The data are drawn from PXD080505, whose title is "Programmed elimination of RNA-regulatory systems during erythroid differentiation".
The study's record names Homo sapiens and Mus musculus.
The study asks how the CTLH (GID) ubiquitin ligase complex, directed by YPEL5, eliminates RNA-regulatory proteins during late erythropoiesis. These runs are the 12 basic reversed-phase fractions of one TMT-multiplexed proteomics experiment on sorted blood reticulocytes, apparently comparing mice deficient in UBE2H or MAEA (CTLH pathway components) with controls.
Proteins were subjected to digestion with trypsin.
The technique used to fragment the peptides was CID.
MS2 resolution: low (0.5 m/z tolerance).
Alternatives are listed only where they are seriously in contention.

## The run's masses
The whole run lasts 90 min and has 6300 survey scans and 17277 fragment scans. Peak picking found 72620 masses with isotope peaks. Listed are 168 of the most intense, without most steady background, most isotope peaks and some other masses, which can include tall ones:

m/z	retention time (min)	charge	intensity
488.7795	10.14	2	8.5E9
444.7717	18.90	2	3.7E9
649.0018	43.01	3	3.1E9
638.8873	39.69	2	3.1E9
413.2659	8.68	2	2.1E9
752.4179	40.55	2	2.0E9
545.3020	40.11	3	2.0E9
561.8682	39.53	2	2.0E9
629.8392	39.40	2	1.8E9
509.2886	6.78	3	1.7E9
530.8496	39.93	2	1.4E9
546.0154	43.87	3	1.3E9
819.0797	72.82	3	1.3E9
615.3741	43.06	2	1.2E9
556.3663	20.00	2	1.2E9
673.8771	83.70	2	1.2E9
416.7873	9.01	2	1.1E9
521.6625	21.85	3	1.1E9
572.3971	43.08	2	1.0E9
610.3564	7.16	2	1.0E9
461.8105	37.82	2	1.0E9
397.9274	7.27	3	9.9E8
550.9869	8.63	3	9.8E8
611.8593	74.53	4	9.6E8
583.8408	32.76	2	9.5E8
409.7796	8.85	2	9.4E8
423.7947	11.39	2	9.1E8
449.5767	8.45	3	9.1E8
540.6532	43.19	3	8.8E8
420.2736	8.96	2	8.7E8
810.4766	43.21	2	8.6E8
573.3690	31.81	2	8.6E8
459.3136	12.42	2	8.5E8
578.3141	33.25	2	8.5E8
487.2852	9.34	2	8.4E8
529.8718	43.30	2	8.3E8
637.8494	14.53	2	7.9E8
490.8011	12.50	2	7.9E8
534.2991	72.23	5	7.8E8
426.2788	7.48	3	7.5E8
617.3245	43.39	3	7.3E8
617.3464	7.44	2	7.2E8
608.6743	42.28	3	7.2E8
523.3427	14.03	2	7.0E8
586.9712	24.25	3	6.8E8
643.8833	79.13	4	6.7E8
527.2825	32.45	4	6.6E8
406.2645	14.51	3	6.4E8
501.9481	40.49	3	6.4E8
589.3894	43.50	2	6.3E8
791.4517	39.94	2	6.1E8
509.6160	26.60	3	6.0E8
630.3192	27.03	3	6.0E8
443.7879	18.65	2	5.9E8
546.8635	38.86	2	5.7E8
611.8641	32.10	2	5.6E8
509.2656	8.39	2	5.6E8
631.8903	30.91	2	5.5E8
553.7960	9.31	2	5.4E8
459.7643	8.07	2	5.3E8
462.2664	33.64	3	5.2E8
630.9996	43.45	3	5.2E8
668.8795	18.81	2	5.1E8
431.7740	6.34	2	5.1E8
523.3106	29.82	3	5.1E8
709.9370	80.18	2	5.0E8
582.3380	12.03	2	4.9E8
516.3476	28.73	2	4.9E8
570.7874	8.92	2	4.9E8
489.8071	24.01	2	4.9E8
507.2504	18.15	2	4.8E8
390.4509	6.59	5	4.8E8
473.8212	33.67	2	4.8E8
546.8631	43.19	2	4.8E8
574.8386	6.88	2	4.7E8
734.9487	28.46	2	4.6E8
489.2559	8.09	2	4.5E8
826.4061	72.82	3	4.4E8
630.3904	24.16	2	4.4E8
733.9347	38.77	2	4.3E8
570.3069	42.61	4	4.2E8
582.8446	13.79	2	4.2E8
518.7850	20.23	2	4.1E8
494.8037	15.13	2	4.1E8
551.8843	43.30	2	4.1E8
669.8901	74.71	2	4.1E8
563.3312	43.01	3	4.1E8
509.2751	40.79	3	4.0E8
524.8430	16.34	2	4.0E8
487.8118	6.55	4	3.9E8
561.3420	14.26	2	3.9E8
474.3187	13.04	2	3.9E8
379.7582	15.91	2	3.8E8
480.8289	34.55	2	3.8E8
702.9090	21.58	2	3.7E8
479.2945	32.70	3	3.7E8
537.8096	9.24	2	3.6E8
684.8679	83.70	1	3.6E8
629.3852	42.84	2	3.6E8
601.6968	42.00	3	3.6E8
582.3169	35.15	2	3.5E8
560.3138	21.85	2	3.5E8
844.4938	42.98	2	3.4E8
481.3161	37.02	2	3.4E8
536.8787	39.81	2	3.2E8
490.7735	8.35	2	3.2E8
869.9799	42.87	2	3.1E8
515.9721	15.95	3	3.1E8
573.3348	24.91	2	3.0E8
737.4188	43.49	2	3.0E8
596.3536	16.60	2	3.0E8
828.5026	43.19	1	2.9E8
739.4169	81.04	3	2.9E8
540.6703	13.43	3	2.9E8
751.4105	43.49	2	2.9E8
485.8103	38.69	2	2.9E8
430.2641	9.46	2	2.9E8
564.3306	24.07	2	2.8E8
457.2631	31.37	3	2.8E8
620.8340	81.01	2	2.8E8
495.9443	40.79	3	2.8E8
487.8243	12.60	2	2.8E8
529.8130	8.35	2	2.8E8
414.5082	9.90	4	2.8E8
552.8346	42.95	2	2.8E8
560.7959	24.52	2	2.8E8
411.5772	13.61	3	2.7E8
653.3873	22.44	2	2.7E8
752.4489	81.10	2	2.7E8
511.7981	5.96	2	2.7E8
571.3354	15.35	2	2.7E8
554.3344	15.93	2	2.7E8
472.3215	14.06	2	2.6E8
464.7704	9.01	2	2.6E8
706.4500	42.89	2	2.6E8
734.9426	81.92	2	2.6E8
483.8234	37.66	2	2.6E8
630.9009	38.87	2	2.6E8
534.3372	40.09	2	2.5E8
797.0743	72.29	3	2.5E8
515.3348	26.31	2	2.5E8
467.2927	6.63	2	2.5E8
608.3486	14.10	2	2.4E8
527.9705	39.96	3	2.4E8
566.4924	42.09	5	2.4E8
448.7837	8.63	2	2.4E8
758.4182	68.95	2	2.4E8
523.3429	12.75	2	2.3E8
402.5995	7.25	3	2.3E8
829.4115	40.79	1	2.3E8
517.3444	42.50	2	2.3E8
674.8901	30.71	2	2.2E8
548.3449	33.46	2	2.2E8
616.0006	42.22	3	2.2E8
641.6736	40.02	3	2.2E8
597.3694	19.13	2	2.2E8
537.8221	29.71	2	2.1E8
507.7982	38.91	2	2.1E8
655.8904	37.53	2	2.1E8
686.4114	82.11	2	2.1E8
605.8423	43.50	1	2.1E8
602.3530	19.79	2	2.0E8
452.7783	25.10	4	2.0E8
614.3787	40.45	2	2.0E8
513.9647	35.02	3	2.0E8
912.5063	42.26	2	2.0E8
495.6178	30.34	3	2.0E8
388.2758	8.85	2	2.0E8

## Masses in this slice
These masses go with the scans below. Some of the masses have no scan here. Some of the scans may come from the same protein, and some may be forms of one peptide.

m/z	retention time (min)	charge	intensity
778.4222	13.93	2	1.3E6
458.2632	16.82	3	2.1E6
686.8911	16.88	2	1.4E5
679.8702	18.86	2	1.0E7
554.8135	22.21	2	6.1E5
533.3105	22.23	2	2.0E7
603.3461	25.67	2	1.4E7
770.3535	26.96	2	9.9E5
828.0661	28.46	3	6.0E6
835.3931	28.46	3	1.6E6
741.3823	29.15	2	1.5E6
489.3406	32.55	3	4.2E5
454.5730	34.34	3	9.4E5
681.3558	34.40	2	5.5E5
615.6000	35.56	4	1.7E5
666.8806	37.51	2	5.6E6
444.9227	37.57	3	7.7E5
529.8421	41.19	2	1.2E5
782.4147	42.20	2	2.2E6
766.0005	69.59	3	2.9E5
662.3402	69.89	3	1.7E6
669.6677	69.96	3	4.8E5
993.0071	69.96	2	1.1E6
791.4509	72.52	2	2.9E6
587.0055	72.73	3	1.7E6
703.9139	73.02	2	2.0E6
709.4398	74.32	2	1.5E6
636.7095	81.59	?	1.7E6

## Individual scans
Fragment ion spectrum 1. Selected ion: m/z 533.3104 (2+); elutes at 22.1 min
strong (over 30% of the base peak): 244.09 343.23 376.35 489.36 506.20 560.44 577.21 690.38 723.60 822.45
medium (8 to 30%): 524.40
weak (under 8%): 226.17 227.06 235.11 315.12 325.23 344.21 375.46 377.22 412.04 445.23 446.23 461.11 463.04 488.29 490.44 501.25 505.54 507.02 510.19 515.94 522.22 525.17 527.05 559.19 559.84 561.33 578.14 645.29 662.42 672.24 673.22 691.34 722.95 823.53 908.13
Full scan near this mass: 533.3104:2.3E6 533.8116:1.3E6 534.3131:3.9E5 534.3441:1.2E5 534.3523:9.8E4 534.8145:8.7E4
Best match: DQVYALK(+229.16), almost certain
Protein: Exportin-7 (Xpo7, Q9EPK7)
Peak identities: y1 = 376.35 | y2 = 489.36 | y3 = 560.44 | y4 = 723.60 | y5 = 822.45 | b2 = 244.09 | b3 = 343.23 | b4 = 506.20 | b5 = 577.21 | b6 = 690.38 | b2-18 = 226.17 | b2-17 = 227.06 | b4-18 = 488.29 | a6 = 662.42 | p-18^2 = 524.40 | y1 M+1 = 377.22 | y2 M+1 = 490.44 | b4 M+1 = 507.02 | y3 M+1 = 561.33 | b5 M+1 = 578.14 | b6 M+1 = 691.34 | y5 M+1 = 823.53

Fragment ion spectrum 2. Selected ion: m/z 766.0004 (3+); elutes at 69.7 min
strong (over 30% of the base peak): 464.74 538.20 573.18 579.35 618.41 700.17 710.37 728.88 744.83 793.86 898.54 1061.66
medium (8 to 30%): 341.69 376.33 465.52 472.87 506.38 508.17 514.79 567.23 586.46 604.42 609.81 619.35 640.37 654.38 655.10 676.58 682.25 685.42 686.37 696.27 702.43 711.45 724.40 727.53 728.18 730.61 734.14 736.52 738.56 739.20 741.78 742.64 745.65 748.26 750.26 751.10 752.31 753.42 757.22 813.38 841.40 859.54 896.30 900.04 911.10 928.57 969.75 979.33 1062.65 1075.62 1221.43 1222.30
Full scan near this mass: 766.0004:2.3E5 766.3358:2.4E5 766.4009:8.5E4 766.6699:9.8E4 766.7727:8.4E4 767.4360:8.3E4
Best match: (+229.16)-VTHDMDM(+15.99)C(+57.02)YGMMGSLFR, highly likely; or (+229.16)-VTHDM(+15.99)DMC(+57.02)YGMMGSLFR, less likely
The doubt is over which residue is modified.
Protein: Cytosolic purine 5'-nucleotidase (Nt5c2, Q3V1L4)
Peak identities (first sequence): y5 = 579.35 | y6 = 710.37 | y7 = 841.40 | y8 = 898.54 | y10 = 1221.43 | y12^2 = 742.64 | b3 = 567.23 | b4 = 682.25 | b4^2 = 341.69 | b5 = 813.38 | b6 = 928.57 | b6^2 = 464.74 | b7 = 1075.62 | b7^2 = 538.20 | b8^2 = 618.41 | b9^2 = 700.17 | b10^2 = 728.18 | b11^2 = 793.86 | b12^2 = 859.54 | b16^2 or y9 = 1061.66 | y6 M+1 = 711.45

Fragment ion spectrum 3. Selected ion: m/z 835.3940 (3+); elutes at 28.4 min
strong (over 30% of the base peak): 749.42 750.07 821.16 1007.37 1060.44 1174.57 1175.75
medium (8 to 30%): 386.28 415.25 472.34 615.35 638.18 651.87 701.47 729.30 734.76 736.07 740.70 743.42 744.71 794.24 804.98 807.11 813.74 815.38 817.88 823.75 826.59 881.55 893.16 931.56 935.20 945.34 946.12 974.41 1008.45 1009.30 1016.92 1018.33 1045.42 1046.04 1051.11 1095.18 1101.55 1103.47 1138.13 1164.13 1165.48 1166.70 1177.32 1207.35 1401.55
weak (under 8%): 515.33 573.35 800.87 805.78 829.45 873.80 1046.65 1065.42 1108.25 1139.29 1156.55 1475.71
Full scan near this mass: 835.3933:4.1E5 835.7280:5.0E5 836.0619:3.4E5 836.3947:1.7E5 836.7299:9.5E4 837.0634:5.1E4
Best match: (+229.16)-GQGPC(+57.02)YDSSVVSSSVQGATPGGR plus a sodium ion in place of a proton (+21.982 Da), site not determined, about even
Protein: Envelope polyprotein (env, A0A345IT93), if the peptide is right
Peak identities: y4 = 386.28 | y7 = 615.35 | y8 = 743.42 | y12 = 1103.47 | y16 = 1475.71 | y17^2 = 807.11 | y20^2 = 1016.92 | y21^2 = 1045.42 | b2 = 415.25 | b3 = 472.34 | b5 = 729.30 | b7^2 = 515.33 | b11 = 1401.55 | b15^2 = 881.55 | b16^2 = 945.34 | b17^2 = 974.41 | b19^2 = 1060.44 | b22^2 = 1165.48 | b12-18^2 = 736.07 | b19-18^2 = 1051.11 | b22-18^2 = 1156.55 | b11^2 or a5 = 701.47 | p-18^3 = 829.45

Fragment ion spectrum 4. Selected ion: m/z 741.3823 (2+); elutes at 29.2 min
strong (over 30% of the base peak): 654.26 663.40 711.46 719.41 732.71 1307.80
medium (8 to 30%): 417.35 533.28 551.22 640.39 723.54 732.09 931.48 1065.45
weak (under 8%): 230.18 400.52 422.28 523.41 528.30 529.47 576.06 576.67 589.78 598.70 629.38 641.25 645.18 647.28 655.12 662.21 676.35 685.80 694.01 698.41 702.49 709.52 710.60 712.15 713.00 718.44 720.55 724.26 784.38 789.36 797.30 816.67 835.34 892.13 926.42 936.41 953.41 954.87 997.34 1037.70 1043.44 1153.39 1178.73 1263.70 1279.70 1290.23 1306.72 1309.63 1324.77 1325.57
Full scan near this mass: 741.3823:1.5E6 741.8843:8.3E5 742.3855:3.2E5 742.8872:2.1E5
Best match: (+229.16)-VAEFHTELER with a sodium ion in place of a proton (+21.982 Da) (unlocalised), highly likely
Protein: 26S proteasome non-ATPase regulatory subunit 8 (Psmd8, Q9CX56)
Peak identities: y3 = 417.35 | y7 = 931.48 | b3 = 551.22 | b4 = 698.41 | b5 = 835.34 | b6 = 936.41 | b8 = 1178.73 | b9 = 1307.80 | b9^2 = 654.26 | y4-18 = 528.30 | y5-18 = 629.38 | a3 = 523.41 | a9 = 1279.70 | b7 or y8-17 = 1065.45 | p-18^2 = 732.71

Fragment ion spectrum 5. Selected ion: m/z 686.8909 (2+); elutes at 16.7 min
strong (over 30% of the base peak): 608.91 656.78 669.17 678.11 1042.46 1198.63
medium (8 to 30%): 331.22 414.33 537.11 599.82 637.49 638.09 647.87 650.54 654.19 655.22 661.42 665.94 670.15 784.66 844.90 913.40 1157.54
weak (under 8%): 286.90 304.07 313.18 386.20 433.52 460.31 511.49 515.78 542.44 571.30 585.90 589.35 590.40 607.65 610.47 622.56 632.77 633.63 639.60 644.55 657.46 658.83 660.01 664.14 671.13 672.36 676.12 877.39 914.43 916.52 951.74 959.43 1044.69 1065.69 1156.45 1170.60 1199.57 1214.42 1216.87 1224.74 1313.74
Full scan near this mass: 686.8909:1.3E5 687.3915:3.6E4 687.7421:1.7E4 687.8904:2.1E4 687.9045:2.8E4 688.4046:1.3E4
Best match: (+229.16)-ALQLEEERR, almost certain
Protein: Ezrin (Ezr, P26040)
Peak identities: y2 = 331.22 | y3 = 460.31 | y4 = 589.35 | y7 = 959.43 | y8^2 = 537.11 | b2 = 414.33 | b3 = 542.44 | b4 = 655.22 | b5 = 784.66 | b6 = 913.40 | b7 = 1042.46 | b8 = 1198.63 | b8^2 = 599.82 | y2-18 = 313.18 | y4-18 = 571.30 | b4-18 = 637.49 | a2 = 386.20 | p-18^2 = 678.11 | y4 M+1 = 590.40 | b6 M+1 = 914.43 | b8 M+1 = 1199.57

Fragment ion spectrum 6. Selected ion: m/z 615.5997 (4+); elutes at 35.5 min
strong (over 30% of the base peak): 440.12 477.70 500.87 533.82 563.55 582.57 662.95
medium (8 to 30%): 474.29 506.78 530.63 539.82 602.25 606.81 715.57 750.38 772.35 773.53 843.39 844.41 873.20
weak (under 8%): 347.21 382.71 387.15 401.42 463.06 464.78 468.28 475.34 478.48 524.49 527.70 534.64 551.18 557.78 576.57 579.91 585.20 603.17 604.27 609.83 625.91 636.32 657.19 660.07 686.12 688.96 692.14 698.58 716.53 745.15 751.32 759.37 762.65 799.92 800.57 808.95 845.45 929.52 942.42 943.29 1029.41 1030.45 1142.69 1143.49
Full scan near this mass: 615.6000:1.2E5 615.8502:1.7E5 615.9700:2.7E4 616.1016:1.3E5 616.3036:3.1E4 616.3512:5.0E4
Best match: (+229.16)-LK(+229.16)VEHHDLSVAGLQSPDR, almost certain
Protein: Rho guanine nucleotide exchange factor 12 (Arhgef12, Q8R4H2)
Peak identities: y3 = 387.15 | y4 = 474.29 | y5 = 602.25 | y7 = 772.35 | y8 = 843.39 | y9 = 942.42 | y10 = 1029.41 | y11 = 1142.69 | b5^2 = 533.82 | b9^2 = 759.37 | b10^2 = 808.95 | b10^3 = 539.82 | b11^3 = 563.55 | b12^2 = 873.20 | b12^3 = 582.57 | b13^2 = 929.52 | b14^3 = 662.95 | y5-17 = 585.20 | b9-18^2 = 750.38 | y4 M+1 = 475.34 | y5 M+1 = 603.17 | y7 M+1 = 773.53

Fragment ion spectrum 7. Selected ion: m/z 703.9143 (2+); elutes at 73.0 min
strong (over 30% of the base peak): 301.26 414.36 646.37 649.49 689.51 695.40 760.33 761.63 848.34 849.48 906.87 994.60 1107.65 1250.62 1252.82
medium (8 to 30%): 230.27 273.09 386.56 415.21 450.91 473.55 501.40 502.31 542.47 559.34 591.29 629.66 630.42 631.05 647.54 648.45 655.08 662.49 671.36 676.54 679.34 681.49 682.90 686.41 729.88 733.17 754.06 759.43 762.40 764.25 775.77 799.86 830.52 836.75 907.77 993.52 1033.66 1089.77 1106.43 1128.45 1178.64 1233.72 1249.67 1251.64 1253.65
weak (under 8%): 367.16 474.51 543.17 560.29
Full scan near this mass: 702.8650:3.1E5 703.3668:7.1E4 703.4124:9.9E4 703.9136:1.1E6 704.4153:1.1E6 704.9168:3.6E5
Best match: (+229.16)-ALSFLSPSLSR, almost certain
Protein: Cytochrome P450 4B1 (Cyp4b1, Q64462)
Peak identities: y5 = 559.34 | y6 = 646.37 | y7 = 759.43 | y8 = 906.87 | y9 = 993.52 | y10 = 1106.43 | b1 = 301.26 | b2 = 414.36 | b3 = 501.40 | b4 = 648.45 | b5 = 761.63 | b6 = 848.34 | b4-18 = 630.42 | b6-18 = 830.52 | a1 = 273.09 | a3 = 473.55 | p-18^2 = 695.40 | b2 M+1 = 415.21 | y5 M+1 = 560.29 | y6 M+1 = 647.54 | y8 M+1 = 907.77

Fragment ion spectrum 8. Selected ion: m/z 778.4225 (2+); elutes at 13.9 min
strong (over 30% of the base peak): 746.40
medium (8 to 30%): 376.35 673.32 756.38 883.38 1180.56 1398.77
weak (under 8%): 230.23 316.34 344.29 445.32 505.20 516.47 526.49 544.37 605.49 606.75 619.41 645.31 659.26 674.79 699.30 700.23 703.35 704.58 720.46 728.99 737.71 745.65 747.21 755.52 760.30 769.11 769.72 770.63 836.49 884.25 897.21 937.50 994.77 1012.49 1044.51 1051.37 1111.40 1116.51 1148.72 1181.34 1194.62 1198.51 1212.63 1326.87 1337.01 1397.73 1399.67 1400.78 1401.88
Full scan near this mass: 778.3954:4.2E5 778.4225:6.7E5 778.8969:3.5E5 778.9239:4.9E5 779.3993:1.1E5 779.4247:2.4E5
Best match: (+229.16)-GGTVEYTNEK(+229.16), almost certain
Protein: Piezo-type mechanosensitive ion channel component 1 (Piezo1, E2JF22)
Peak identities: y1 = 376.35 | y3 = 619.41 | y4 = 720.46 | y5 = 883.38 | y6 = 1012.49 | y8 = 1212.63 | b2 = 344.29 | b3 = 445.32 | b4 = 544.37 | b5 = 673.32 | b6 = 836.49 | b7 = 937.50 | b9 = 1180.56 | y4-17 = 703.35 | y8-18 = 1194.62 | a4 = 516.47 | y5 M+1 = 884.25

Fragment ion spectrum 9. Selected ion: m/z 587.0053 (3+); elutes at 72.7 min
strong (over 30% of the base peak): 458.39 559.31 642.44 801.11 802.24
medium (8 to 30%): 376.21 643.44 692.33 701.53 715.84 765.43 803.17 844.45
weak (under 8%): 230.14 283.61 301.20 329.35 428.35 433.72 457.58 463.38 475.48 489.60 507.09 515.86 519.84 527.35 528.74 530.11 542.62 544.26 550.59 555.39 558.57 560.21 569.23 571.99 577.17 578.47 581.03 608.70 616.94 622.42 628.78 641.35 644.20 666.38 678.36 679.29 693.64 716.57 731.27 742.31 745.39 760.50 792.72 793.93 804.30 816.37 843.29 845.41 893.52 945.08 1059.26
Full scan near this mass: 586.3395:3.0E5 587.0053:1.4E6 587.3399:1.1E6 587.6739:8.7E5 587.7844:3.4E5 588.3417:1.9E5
Best match: unassigned

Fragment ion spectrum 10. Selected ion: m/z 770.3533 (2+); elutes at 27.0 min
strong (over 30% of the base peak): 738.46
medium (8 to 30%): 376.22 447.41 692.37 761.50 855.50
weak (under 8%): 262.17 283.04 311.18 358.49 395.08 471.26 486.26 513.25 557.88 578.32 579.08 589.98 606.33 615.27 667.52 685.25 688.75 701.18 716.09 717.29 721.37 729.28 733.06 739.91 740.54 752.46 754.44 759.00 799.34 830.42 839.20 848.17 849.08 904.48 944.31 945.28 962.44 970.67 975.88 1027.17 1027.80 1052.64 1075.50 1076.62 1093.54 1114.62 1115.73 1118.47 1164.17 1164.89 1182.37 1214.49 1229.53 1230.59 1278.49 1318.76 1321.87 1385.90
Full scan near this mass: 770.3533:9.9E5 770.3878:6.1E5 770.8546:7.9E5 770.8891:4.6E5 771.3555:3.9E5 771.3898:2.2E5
Best match: YFDSGDYNMAK(+229.16), almost certain
Protein: Alpha-endosulfine (Ensa, P60840) (or a close relative)
Peak identities: y1 = 376.22 | y2 = 447.41 | y3 = 578.32 | y4 = 692.37 | y5 = 855.50 | y6 = 970.67 | y8 = 1114.62 | y9 = 1229.53 | y9^2 = 615.27 | y10^2 = 688.75 | b4 = 513.25 | b6 = 685.25 | b7 = 848.17 | b9 = 1093.54 | b7-18 = 830.42 | a2 = 283.04 | p-18^2 = 761.50 | b7 M+1 = 849.08 | y8 M+1 = 1115.73 | y9 M+1 = 1230.59

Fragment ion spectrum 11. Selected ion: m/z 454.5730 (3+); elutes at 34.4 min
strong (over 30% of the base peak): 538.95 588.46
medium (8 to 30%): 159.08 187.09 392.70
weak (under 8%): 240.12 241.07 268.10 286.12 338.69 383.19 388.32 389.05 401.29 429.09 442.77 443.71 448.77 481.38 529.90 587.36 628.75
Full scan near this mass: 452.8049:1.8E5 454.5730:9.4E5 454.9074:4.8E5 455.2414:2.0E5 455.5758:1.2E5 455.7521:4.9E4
Best match: DAVDWVHYK(+229.16), almost certain
Protein: Cytosolic purine 5'-nucleotidase (Nt5c2, Q3V1L4)
Peak identities: y3^2 = 338.69 | y4^2 = 388.32 | y5^2 = 481.38 | y6^2 = 538.95 | y7^2 = 588.46 | y7^3 = 392.70 | b2 = 187.09 | b3 = 286.12 | b4 = 401.29 | b3-18 = 268.10 | W immonium = 159.08

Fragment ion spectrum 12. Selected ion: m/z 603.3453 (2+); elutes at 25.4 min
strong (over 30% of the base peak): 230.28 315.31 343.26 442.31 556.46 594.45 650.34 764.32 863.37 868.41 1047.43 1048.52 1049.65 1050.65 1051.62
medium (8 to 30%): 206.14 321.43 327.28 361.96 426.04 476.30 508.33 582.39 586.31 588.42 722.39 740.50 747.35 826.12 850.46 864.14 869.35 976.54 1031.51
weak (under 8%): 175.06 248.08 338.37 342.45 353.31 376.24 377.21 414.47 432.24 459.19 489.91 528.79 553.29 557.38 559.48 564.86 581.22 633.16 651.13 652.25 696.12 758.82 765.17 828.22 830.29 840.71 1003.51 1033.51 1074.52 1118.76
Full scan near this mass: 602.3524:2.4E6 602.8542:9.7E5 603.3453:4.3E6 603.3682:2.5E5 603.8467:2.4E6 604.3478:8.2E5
Best match: (+229.16)-LVNPSQYR, almost certain
Protein: GTP-binding protein 2 (Gtpbp2, Q3UJK4)
Peak identities: y1 = 175.06 | y2 = 338.37 | y4 = 553.29 | y5 = 650.34 | y6 = 764.32 | y7 = 863.37 | y7^2 = 432.24 | b1 = 343.26 | b2 = 442.31 | b3 = 556.46 | b5 = 740.50 | b6 = 868.41 | b7 = 1031.51 | y6-17 = 747.35 | b5-18 = 722.39 | b6-18 = 850.46 | a1 = 315.31 | a2 = 414.47 | a7 = 1003.51 | p-18^2 = 594.45 | b3 M+1 = 557.38 | y6 M+1 = 765.17 | b6 M+1 = 869.35

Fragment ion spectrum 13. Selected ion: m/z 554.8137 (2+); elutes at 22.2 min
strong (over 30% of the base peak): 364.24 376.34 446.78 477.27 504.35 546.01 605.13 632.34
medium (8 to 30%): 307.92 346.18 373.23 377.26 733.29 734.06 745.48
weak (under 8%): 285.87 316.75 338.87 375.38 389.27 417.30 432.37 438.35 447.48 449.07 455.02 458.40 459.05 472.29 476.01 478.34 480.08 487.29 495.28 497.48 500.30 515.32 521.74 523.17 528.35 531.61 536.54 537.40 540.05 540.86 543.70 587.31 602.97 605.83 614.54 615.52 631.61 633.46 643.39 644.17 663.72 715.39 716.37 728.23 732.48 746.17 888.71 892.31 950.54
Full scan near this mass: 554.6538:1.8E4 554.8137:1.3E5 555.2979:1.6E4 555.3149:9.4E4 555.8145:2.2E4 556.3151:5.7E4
Best match: DTFLQQK(+229.16), almost certain
Protein: WASH complex subunit 4 (Washc4, Q3UMB9)
Peak identities: y1 = 376.34 | y2 = 504.35 | y3 = 632.34 | y4 = 745.48 | y4^2 = 373.23 | y5^2 = 446.78 | b3 = 364.24 | b4 = 477.27 | b5 = 605.13 | b6 = 733.29 | y2-17 = 487.29 | b3-18 = 346.18 | b5-18 = 587.31 | b6-18 = 715.39 | p-18^2 = 546.01 | y1 M+1 = 377.26 | b4 M+1 = 478.34 | y3 M+1 = 633.46

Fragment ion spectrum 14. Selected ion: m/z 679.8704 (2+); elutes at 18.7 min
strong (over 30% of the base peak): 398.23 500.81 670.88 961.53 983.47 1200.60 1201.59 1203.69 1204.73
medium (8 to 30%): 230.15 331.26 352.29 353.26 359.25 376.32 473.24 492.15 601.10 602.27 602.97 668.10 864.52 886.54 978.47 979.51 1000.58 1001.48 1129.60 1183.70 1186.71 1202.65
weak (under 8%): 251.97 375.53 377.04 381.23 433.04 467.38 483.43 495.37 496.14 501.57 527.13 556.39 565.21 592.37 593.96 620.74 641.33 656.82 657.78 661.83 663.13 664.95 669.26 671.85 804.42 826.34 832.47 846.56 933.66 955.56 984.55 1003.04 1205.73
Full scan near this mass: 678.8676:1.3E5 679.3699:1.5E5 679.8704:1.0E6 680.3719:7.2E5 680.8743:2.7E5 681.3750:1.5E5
Best match: (+229.16)-ENPVYEK(+229.16) plus a sodium ion in place of a proton (+21.982 Da), site not determined, highly likely
Protein: Large ribosomal subunit protein uL18 (Rpl5, P47962)
Peak identities: y1 = 376.32 | y5 = 886.54 | y6 = 1000.58 | y6^2 = 500.81 | b1 = 359.25 | b2 = 473.24 | b5 = 832.47 | b6 = 983.47 | a1 = 331.26 | a6 = 955.56 | p-18^2 = 670.88 | b6 M+1 = 984.55

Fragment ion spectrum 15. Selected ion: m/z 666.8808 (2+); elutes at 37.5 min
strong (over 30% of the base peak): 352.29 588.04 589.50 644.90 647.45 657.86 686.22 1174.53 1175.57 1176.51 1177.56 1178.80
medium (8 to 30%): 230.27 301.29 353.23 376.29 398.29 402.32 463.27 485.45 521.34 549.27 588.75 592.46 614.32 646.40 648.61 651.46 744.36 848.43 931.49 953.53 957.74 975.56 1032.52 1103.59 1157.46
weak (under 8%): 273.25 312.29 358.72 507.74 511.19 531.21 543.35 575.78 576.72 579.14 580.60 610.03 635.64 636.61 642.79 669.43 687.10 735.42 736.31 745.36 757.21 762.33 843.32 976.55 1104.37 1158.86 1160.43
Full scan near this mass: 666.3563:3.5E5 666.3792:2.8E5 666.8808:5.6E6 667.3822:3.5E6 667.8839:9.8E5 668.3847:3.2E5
Best match: (+229.16)-ATFDAISK(+229.16) with a sodium ion in place of a proton (+21.982 Da); the site is not settled, highly likely
Protein: Small ribosomal subunit protein uS5 (Rps2, P25444)
Peak identities: y1 = 376.29 | y2 = 463.27 | y4 = 647.45 | y6 = 931.49 | y7 = 1032.52 | b1 = 301.29 | b2 = 402.32 | b3 = 549.27 | b4 = 686.22 | b5 = 757.21 | b7 = 957.74 | b3-18 = 531.21 | a1 = 273.25 | a3 = 521.34 | p-18^2 = 657.86 | y4 M+1 = 648.61 | b4 M+1 = 687.10

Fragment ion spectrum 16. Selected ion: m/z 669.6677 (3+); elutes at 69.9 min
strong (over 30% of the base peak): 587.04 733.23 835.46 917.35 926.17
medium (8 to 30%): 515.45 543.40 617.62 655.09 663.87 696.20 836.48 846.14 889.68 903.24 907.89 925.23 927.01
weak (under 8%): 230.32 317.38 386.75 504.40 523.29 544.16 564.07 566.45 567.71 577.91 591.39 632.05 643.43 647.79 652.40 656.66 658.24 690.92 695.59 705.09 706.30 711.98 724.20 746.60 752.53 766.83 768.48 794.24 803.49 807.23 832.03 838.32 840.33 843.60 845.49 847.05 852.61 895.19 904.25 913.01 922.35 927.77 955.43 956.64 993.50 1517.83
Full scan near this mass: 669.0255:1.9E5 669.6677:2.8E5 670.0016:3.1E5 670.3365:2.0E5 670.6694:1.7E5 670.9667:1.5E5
Best match: (+229.16)-SPEYESLGFELTVER and a sodium ion in place of a proton (+21.982 Da), position not fixed by the fragments, highly likely
Protein: Cytosolic purine 5'-nucleotidase (Nt5c2, Q3V1L4)
Peak identities: y4 = 504.40 | y5 = 617.62 | y6 = 768.48 | y10^2 = 587.04 | y12^2 = 733.23 | y14^2 = 846.14 | b1 = 317.38 | b4 = 706.30 | b5 = 835.46 | b10^2 = 696.20 | b11^2 = 752.53 | b13^2 = 852.61 | b14^2 = 917.35 | b13-18^2 = 843.60 | b14-18^2 = 907.89 | a3 = 515.45 | b3 or y9^2 = 543.40 | p-18^3 = 663.87 | b5 M+1 = 836.48

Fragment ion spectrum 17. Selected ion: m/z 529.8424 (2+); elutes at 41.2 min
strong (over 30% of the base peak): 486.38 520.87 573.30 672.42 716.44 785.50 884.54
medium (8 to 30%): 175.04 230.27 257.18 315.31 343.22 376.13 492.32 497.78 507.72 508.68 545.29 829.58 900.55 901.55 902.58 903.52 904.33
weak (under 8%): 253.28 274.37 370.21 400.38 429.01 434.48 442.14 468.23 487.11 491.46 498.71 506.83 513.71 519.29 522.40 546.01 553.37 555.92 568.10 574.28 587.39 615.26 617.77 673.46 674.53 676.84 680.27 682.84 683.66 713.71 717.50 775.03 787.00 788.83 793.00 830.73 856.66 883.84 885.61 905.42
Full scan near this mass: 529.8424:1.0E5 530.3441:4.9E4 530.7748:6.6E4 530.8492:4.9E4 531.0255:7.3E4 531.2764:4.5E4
Best match: (+229.16)-ITEVLVR, more likely than not; or (+229.16)-LTEVLVR, less likely
These differ only by I and L, which have the same mass.
Protein: GTP-binding protein 2 (Gtpbp2, Q3UJK4) (or a close relative)
Peak identities (first sequence): y1 = 175.04 | y4 = 486.38 | y6 = 716.44 | b1 = 343.22 | b3 = 573.30 | b4 = 672.42 | b5 = 785.50 | b6 = 884.54 | y2-17 = 257.18 | y3-17 = 370.21 | a1 = 315.31 | a3 = 545.29 | p-18^2 = 520.87 | b3 M+1 = 574.28 | b4 M+1 = 673.46 | y6 M+1 = 717.50 | b6 M+1 = 885.61

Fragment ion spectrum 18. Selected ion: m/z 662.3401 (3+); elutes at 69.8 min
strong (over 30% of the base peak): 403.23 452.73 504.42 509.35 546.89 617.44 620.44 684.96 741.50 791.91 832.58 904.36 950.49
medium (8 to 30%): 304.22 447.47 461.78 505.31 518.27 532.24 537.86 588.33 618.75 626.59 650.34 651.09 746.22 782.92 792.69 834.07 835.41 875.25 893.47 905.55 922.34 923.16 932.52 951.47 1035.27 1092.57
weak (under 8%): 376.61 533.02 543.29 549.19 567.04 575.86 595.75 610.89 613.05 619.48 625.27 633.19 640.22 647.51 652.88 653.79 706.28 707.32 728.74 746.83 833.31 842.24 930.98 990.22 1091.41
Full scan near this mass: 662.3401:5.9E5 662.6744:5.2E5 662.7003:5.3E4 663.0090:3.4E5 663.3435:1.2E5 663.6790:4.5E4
Against scan 16, the neutral mass is about 21.98 Da lighter. The peaks in common include scan 16's b4, b5, y4 and y5. Moved by the same mass, divided by the ion's charge: that scan's b10^2 to 684.96, b11^2 to 741.50, y6 to 746.22, y10^2 to 575.86.
Best match: (+229.16)-SPEYESLGFELTVER, almost certain
Protein: Cytosolic purine 5'-nucleotidase (Nt5c2, Q3V1L4)
Peak identities: y2 = 304.22 | y3 = 403.23 | y4 = 504.42 | y5 = 617.44 | y6 = 746.22 | y7 = 893.47 | y7^2 = 447.47 | y8 = 950.49 | y9^2 = 532.24 | y10^2 = 575.86 | b3 = 543.29 | b4 = 706.28 | b5 = 835.41 | b6 = 922.34 | b7^2 = 518.27 | b8 = 1092.57 | b8^2 = 546.89 | b9^2 = 620.44 | b10^2 = 684.96 | b11^2 = 741.50 | b12^2 = 791.91 | y8-18 = 932.52 | b6-18 = 904.36 | b7-18^2 = 509.35 | b8-18^2 = 537.86 | b12-18^2 = 782.92 | b13-18^2 = 832.58 | y4 M+1 = 505.31 | b6-18 M+1 = 905.55 | y8 M+1 = 951.47

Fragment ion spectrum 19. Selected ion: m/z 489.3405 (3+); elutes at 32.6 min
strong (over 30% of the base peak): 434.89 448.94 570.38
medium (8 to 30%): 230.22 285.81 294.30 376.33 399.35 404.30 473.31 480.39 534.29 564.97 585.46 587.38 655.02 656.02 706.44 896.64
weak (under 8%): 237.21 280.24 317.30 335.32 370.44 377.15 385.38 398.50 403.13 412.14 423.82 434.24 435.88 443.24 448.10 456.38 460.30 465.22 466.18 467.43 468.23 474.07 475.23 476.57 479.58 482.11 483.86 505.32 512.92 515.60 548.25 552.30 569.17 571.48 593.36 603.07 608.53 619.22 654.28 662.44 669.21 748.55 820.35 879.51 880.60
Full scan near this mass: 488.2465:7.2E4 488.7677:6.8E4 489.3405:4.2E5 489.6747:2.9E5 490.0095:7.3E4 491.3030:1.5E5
Best match: (+229.16)-K(+229.16)PLVPPK(+229.16), highly likely
Protein: Amyloid beta A4 precursor protein-binding family B member 1-interacting protein (Apbb1ip, Q8R5A3)
Peak identities: y1 = 376.33 | y2 = 473.31 | y3 = 570.38 | y3^2 = 285.81 | y4^2 = 335.32 | b1 = 587.38 | b1^2 = 294.30 | b3^2 = 399.35 | b4 = 896.64 | b4^2 = 448.94 | y1 M+1 = 377.15 | y3 M+1 = 571.48

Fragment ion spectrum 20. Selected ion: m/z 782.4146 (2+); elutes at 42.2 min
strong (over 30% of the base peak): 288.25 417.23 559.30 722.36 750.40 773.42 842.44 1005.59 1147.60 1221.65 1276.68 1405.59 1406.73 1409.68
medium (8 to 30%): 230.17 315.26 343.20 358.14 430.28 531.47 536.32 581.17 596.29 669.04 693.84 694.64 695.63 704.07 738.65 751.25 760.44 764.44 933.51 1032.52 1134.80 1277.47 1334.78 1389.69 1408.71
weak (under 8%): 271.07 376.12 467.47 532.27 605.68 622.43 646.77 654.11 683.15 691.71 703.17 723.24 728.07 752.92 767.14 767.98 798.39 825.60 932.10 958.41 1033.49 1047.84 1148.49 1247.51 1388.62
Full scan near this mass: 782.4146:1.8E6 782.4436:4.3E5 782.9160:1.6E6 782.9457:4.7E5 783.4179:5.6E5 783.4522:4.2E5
Best match: (+229.16)-LSEYPNVDELR, almost certain
Protein: Rho guanine nucleotide exchange factor 12 (Arhgef12, Q8R4H2)
Peak identities: y2 = 288.25 | y3 = 417.23 | y4 = 532.27 | y7 = 842.44 | y8 = 1005.59 | y10 = 1221.65 | b1 = 343.20 | b2 = 430.28 | b3 = 559.30 | b4 = 722.36 | b6 = 933.51 | b7 = 1032.52 | b8 = 1147.60 | b9 = 1276.68 | b10 = 1389.69 | a1 = 315.26 | a3 = 531.47 | p-18^2 = 773.42 | b4 M+1 = 723.24 | b7 M+1 = 1033.49 | b8 M+1 = 1148.49

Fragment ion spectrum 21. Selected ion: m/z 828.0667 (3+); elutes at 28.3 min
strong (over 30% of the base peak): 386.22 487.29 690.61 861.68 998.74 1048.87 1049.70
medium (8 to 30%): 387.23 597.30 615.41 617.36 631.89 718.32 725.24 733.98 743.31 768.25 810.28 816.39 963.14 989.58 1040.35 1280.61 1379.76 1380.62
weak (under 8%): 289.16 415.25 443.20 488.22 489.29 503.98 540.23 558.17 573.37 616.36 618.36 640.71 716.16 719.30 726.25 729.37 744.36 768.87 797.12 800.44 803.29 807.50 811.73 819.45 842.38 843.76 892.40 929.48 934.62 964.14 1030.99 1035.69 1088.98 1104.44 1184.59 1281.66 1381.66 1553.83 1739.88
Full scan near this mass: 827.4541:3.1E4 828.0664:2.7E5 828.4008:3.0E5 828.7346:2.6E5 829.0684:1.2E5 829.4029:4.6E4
Best match: (+229.16)-GQGPC(+57.02)YDSSVVSSSVQGATPGGR, almost certain
Protein: Envelope polyprotein (env, A0A345IT93)
Peak identities: y3 = 289.16 | y4 = 386.22 | y5 = 487.29 | y7 = 615.41 | y8 = 743.31 | y9 = 842.38 | y10 = 929.48 | b2 = 415.25 | b5 = 729.37 | b6 = 892.40 | b10 = 1280.61 | b11 = 1379.76 | b11^2 = 690.61 | b12^2 = 733.98 | b13 = 1553.83 | b15 = 1739.88 | b16^2 = 934.62 | b17^2 = 963.14 | b18^2 = 998.74 | b19^2 = 1048.87 | y6-18 = 540.23 | y7-18 = 597.30 | y13-18 = 1184.59 | b13-18^2 = 768.25 | b15-18^2 = 861.68 | b19-18^2 = 1040.35 | b18-18^2 or b7-18 = 989.58 | y4 M+1 = 387.23 | y5 M+1 = 488.22 | y7 M+1 = 616.36 | y8 M+1 = 744.36 | b10 M+1 = 1281.66 | b11 M+1 = 1380.62

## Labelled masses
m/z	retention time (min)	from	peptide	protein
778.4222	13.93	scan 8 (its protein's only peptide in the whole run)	(+229.16)-GGTVEYTNEK(+229.16)	Piezo1 (rests on one peptide)
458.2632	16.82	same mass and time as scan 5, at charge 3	(+229.16)-ALQLEEERR	Ezr
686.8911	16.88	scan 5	(+229.16)-ALQLEEERR	Ezr
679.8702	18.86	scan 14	(+229.16)-ENPVYEK(+229.16) + a sodium ion in place of a proton (+21.982 Da) (site open)	Rpl5
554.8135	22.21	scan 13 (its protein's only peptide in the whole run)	DTFLQQK(+229.16)	Washc4 (rests on one peptide)
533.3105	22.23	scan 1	DQVYALK(+229.16)	Xpo7
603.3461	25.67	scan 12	(+229.16)-LVNPSQYR	Gtpbp2
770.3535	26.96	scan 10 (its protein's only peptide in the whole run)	YFDSGDYNMAK(+229.16)	Ensa (or a close relative) (rests on one peptide)
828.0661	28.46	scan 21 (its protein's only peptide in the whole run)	(+229.16)-GQGPC(+57.02)YDSSVVSSSVQGATPGGR	env (rests on one peptide)
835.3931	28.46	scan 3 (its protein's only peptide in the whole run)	(+229.16)-GQGPC(+57.02)YDSSVVSSSVQGATPGGR with a sodium ion in place of a proton (+21.982 Da) (unlocalised) (only a guess)	env, if the peptide is right (rests on one peptide)
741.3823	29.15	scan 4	(+229.16)-VAEFHTELER + a sodium ion in place of a proton (+21.982 Da) (site open)	Psmd8
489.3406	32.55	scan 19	(+229.16)-K(+229.16)PLVPPK(+229.16)	Apbb1ip
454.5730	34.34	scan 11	DAVDWVHYK(+229.16)	Nt5c2
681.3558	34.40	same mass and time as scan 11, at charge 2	DAVDWVHYK(+229.16)	Nt5c2
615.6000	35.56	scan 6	(+229.16)-LK(+229.16)VEHHDLSVAGLQSPDR	Arhgef12
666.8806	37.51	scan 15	(+229.16)-ATFDAISK(+229.16) + a sodium ion in place of a proton (+21.982 Da) (site open)	Rps2
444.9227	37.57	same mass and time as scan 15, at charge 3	(+229.16)-ATFDAISK(+229.16) with a sodium ion in place of a proton (+21.982 Da) (unlocalised)	Rps2
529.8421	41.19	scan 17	(+229.16)-ITEVLVR (I or L uncertain)	Gtpbp2 (or a close relative)
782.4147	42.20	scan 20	(+229.16)-LSEYPNVDELR	Arhgef12
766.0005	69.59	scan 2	(+229.16)-VTHDMDM(+15.99)C(+57.02)YGMMGSLFR (site uncertain)	Nt5c2
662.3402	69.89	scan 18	(+229.16)-SPEYESLGFELTVER	Nt5c2
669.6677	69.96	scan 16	(+229.16)-SPEYESLGFELTVER with a sodium ion in place of a proton (+21.982 Da) (unlocalised)	Nt5c2
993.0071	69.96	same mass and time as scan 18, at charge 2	(+229.16)-SPEYESLGFELTVER	Nt5c2
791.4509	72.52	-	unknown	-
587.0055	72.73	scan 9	unknown	-
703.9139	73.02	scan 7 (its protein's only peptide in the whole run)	(+229.16)-ALSFLSPSLSR	Cyp4b1 (rests on one peptide)
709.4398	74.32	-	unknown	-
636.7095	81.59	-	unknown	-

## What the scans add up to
- Scans 2, 11, 16 and 18: 3 peptides of Cytosolic purine 5'-nucleotidase (Nt5c2, Q3V1L4). These scans cover residues 62-76, 203-211 and 426-442 of its 560 residues.
- Scans 6 and 20: 2 peptides of Rho guanine nucleotide exchange factor 12 (Arhgef12, Q8R4H2). These scans cover residues 1001-1011 and 1162-1179 of its 1543 residues.
- Scans 12 and 17: 2 peptides of GTP-binding protein 2 (Gtpbp2, Q3UJK4). These scans cover residues 74-81 and 156-162 of its 602 residues. 1 of the peptides could also come from a close relative.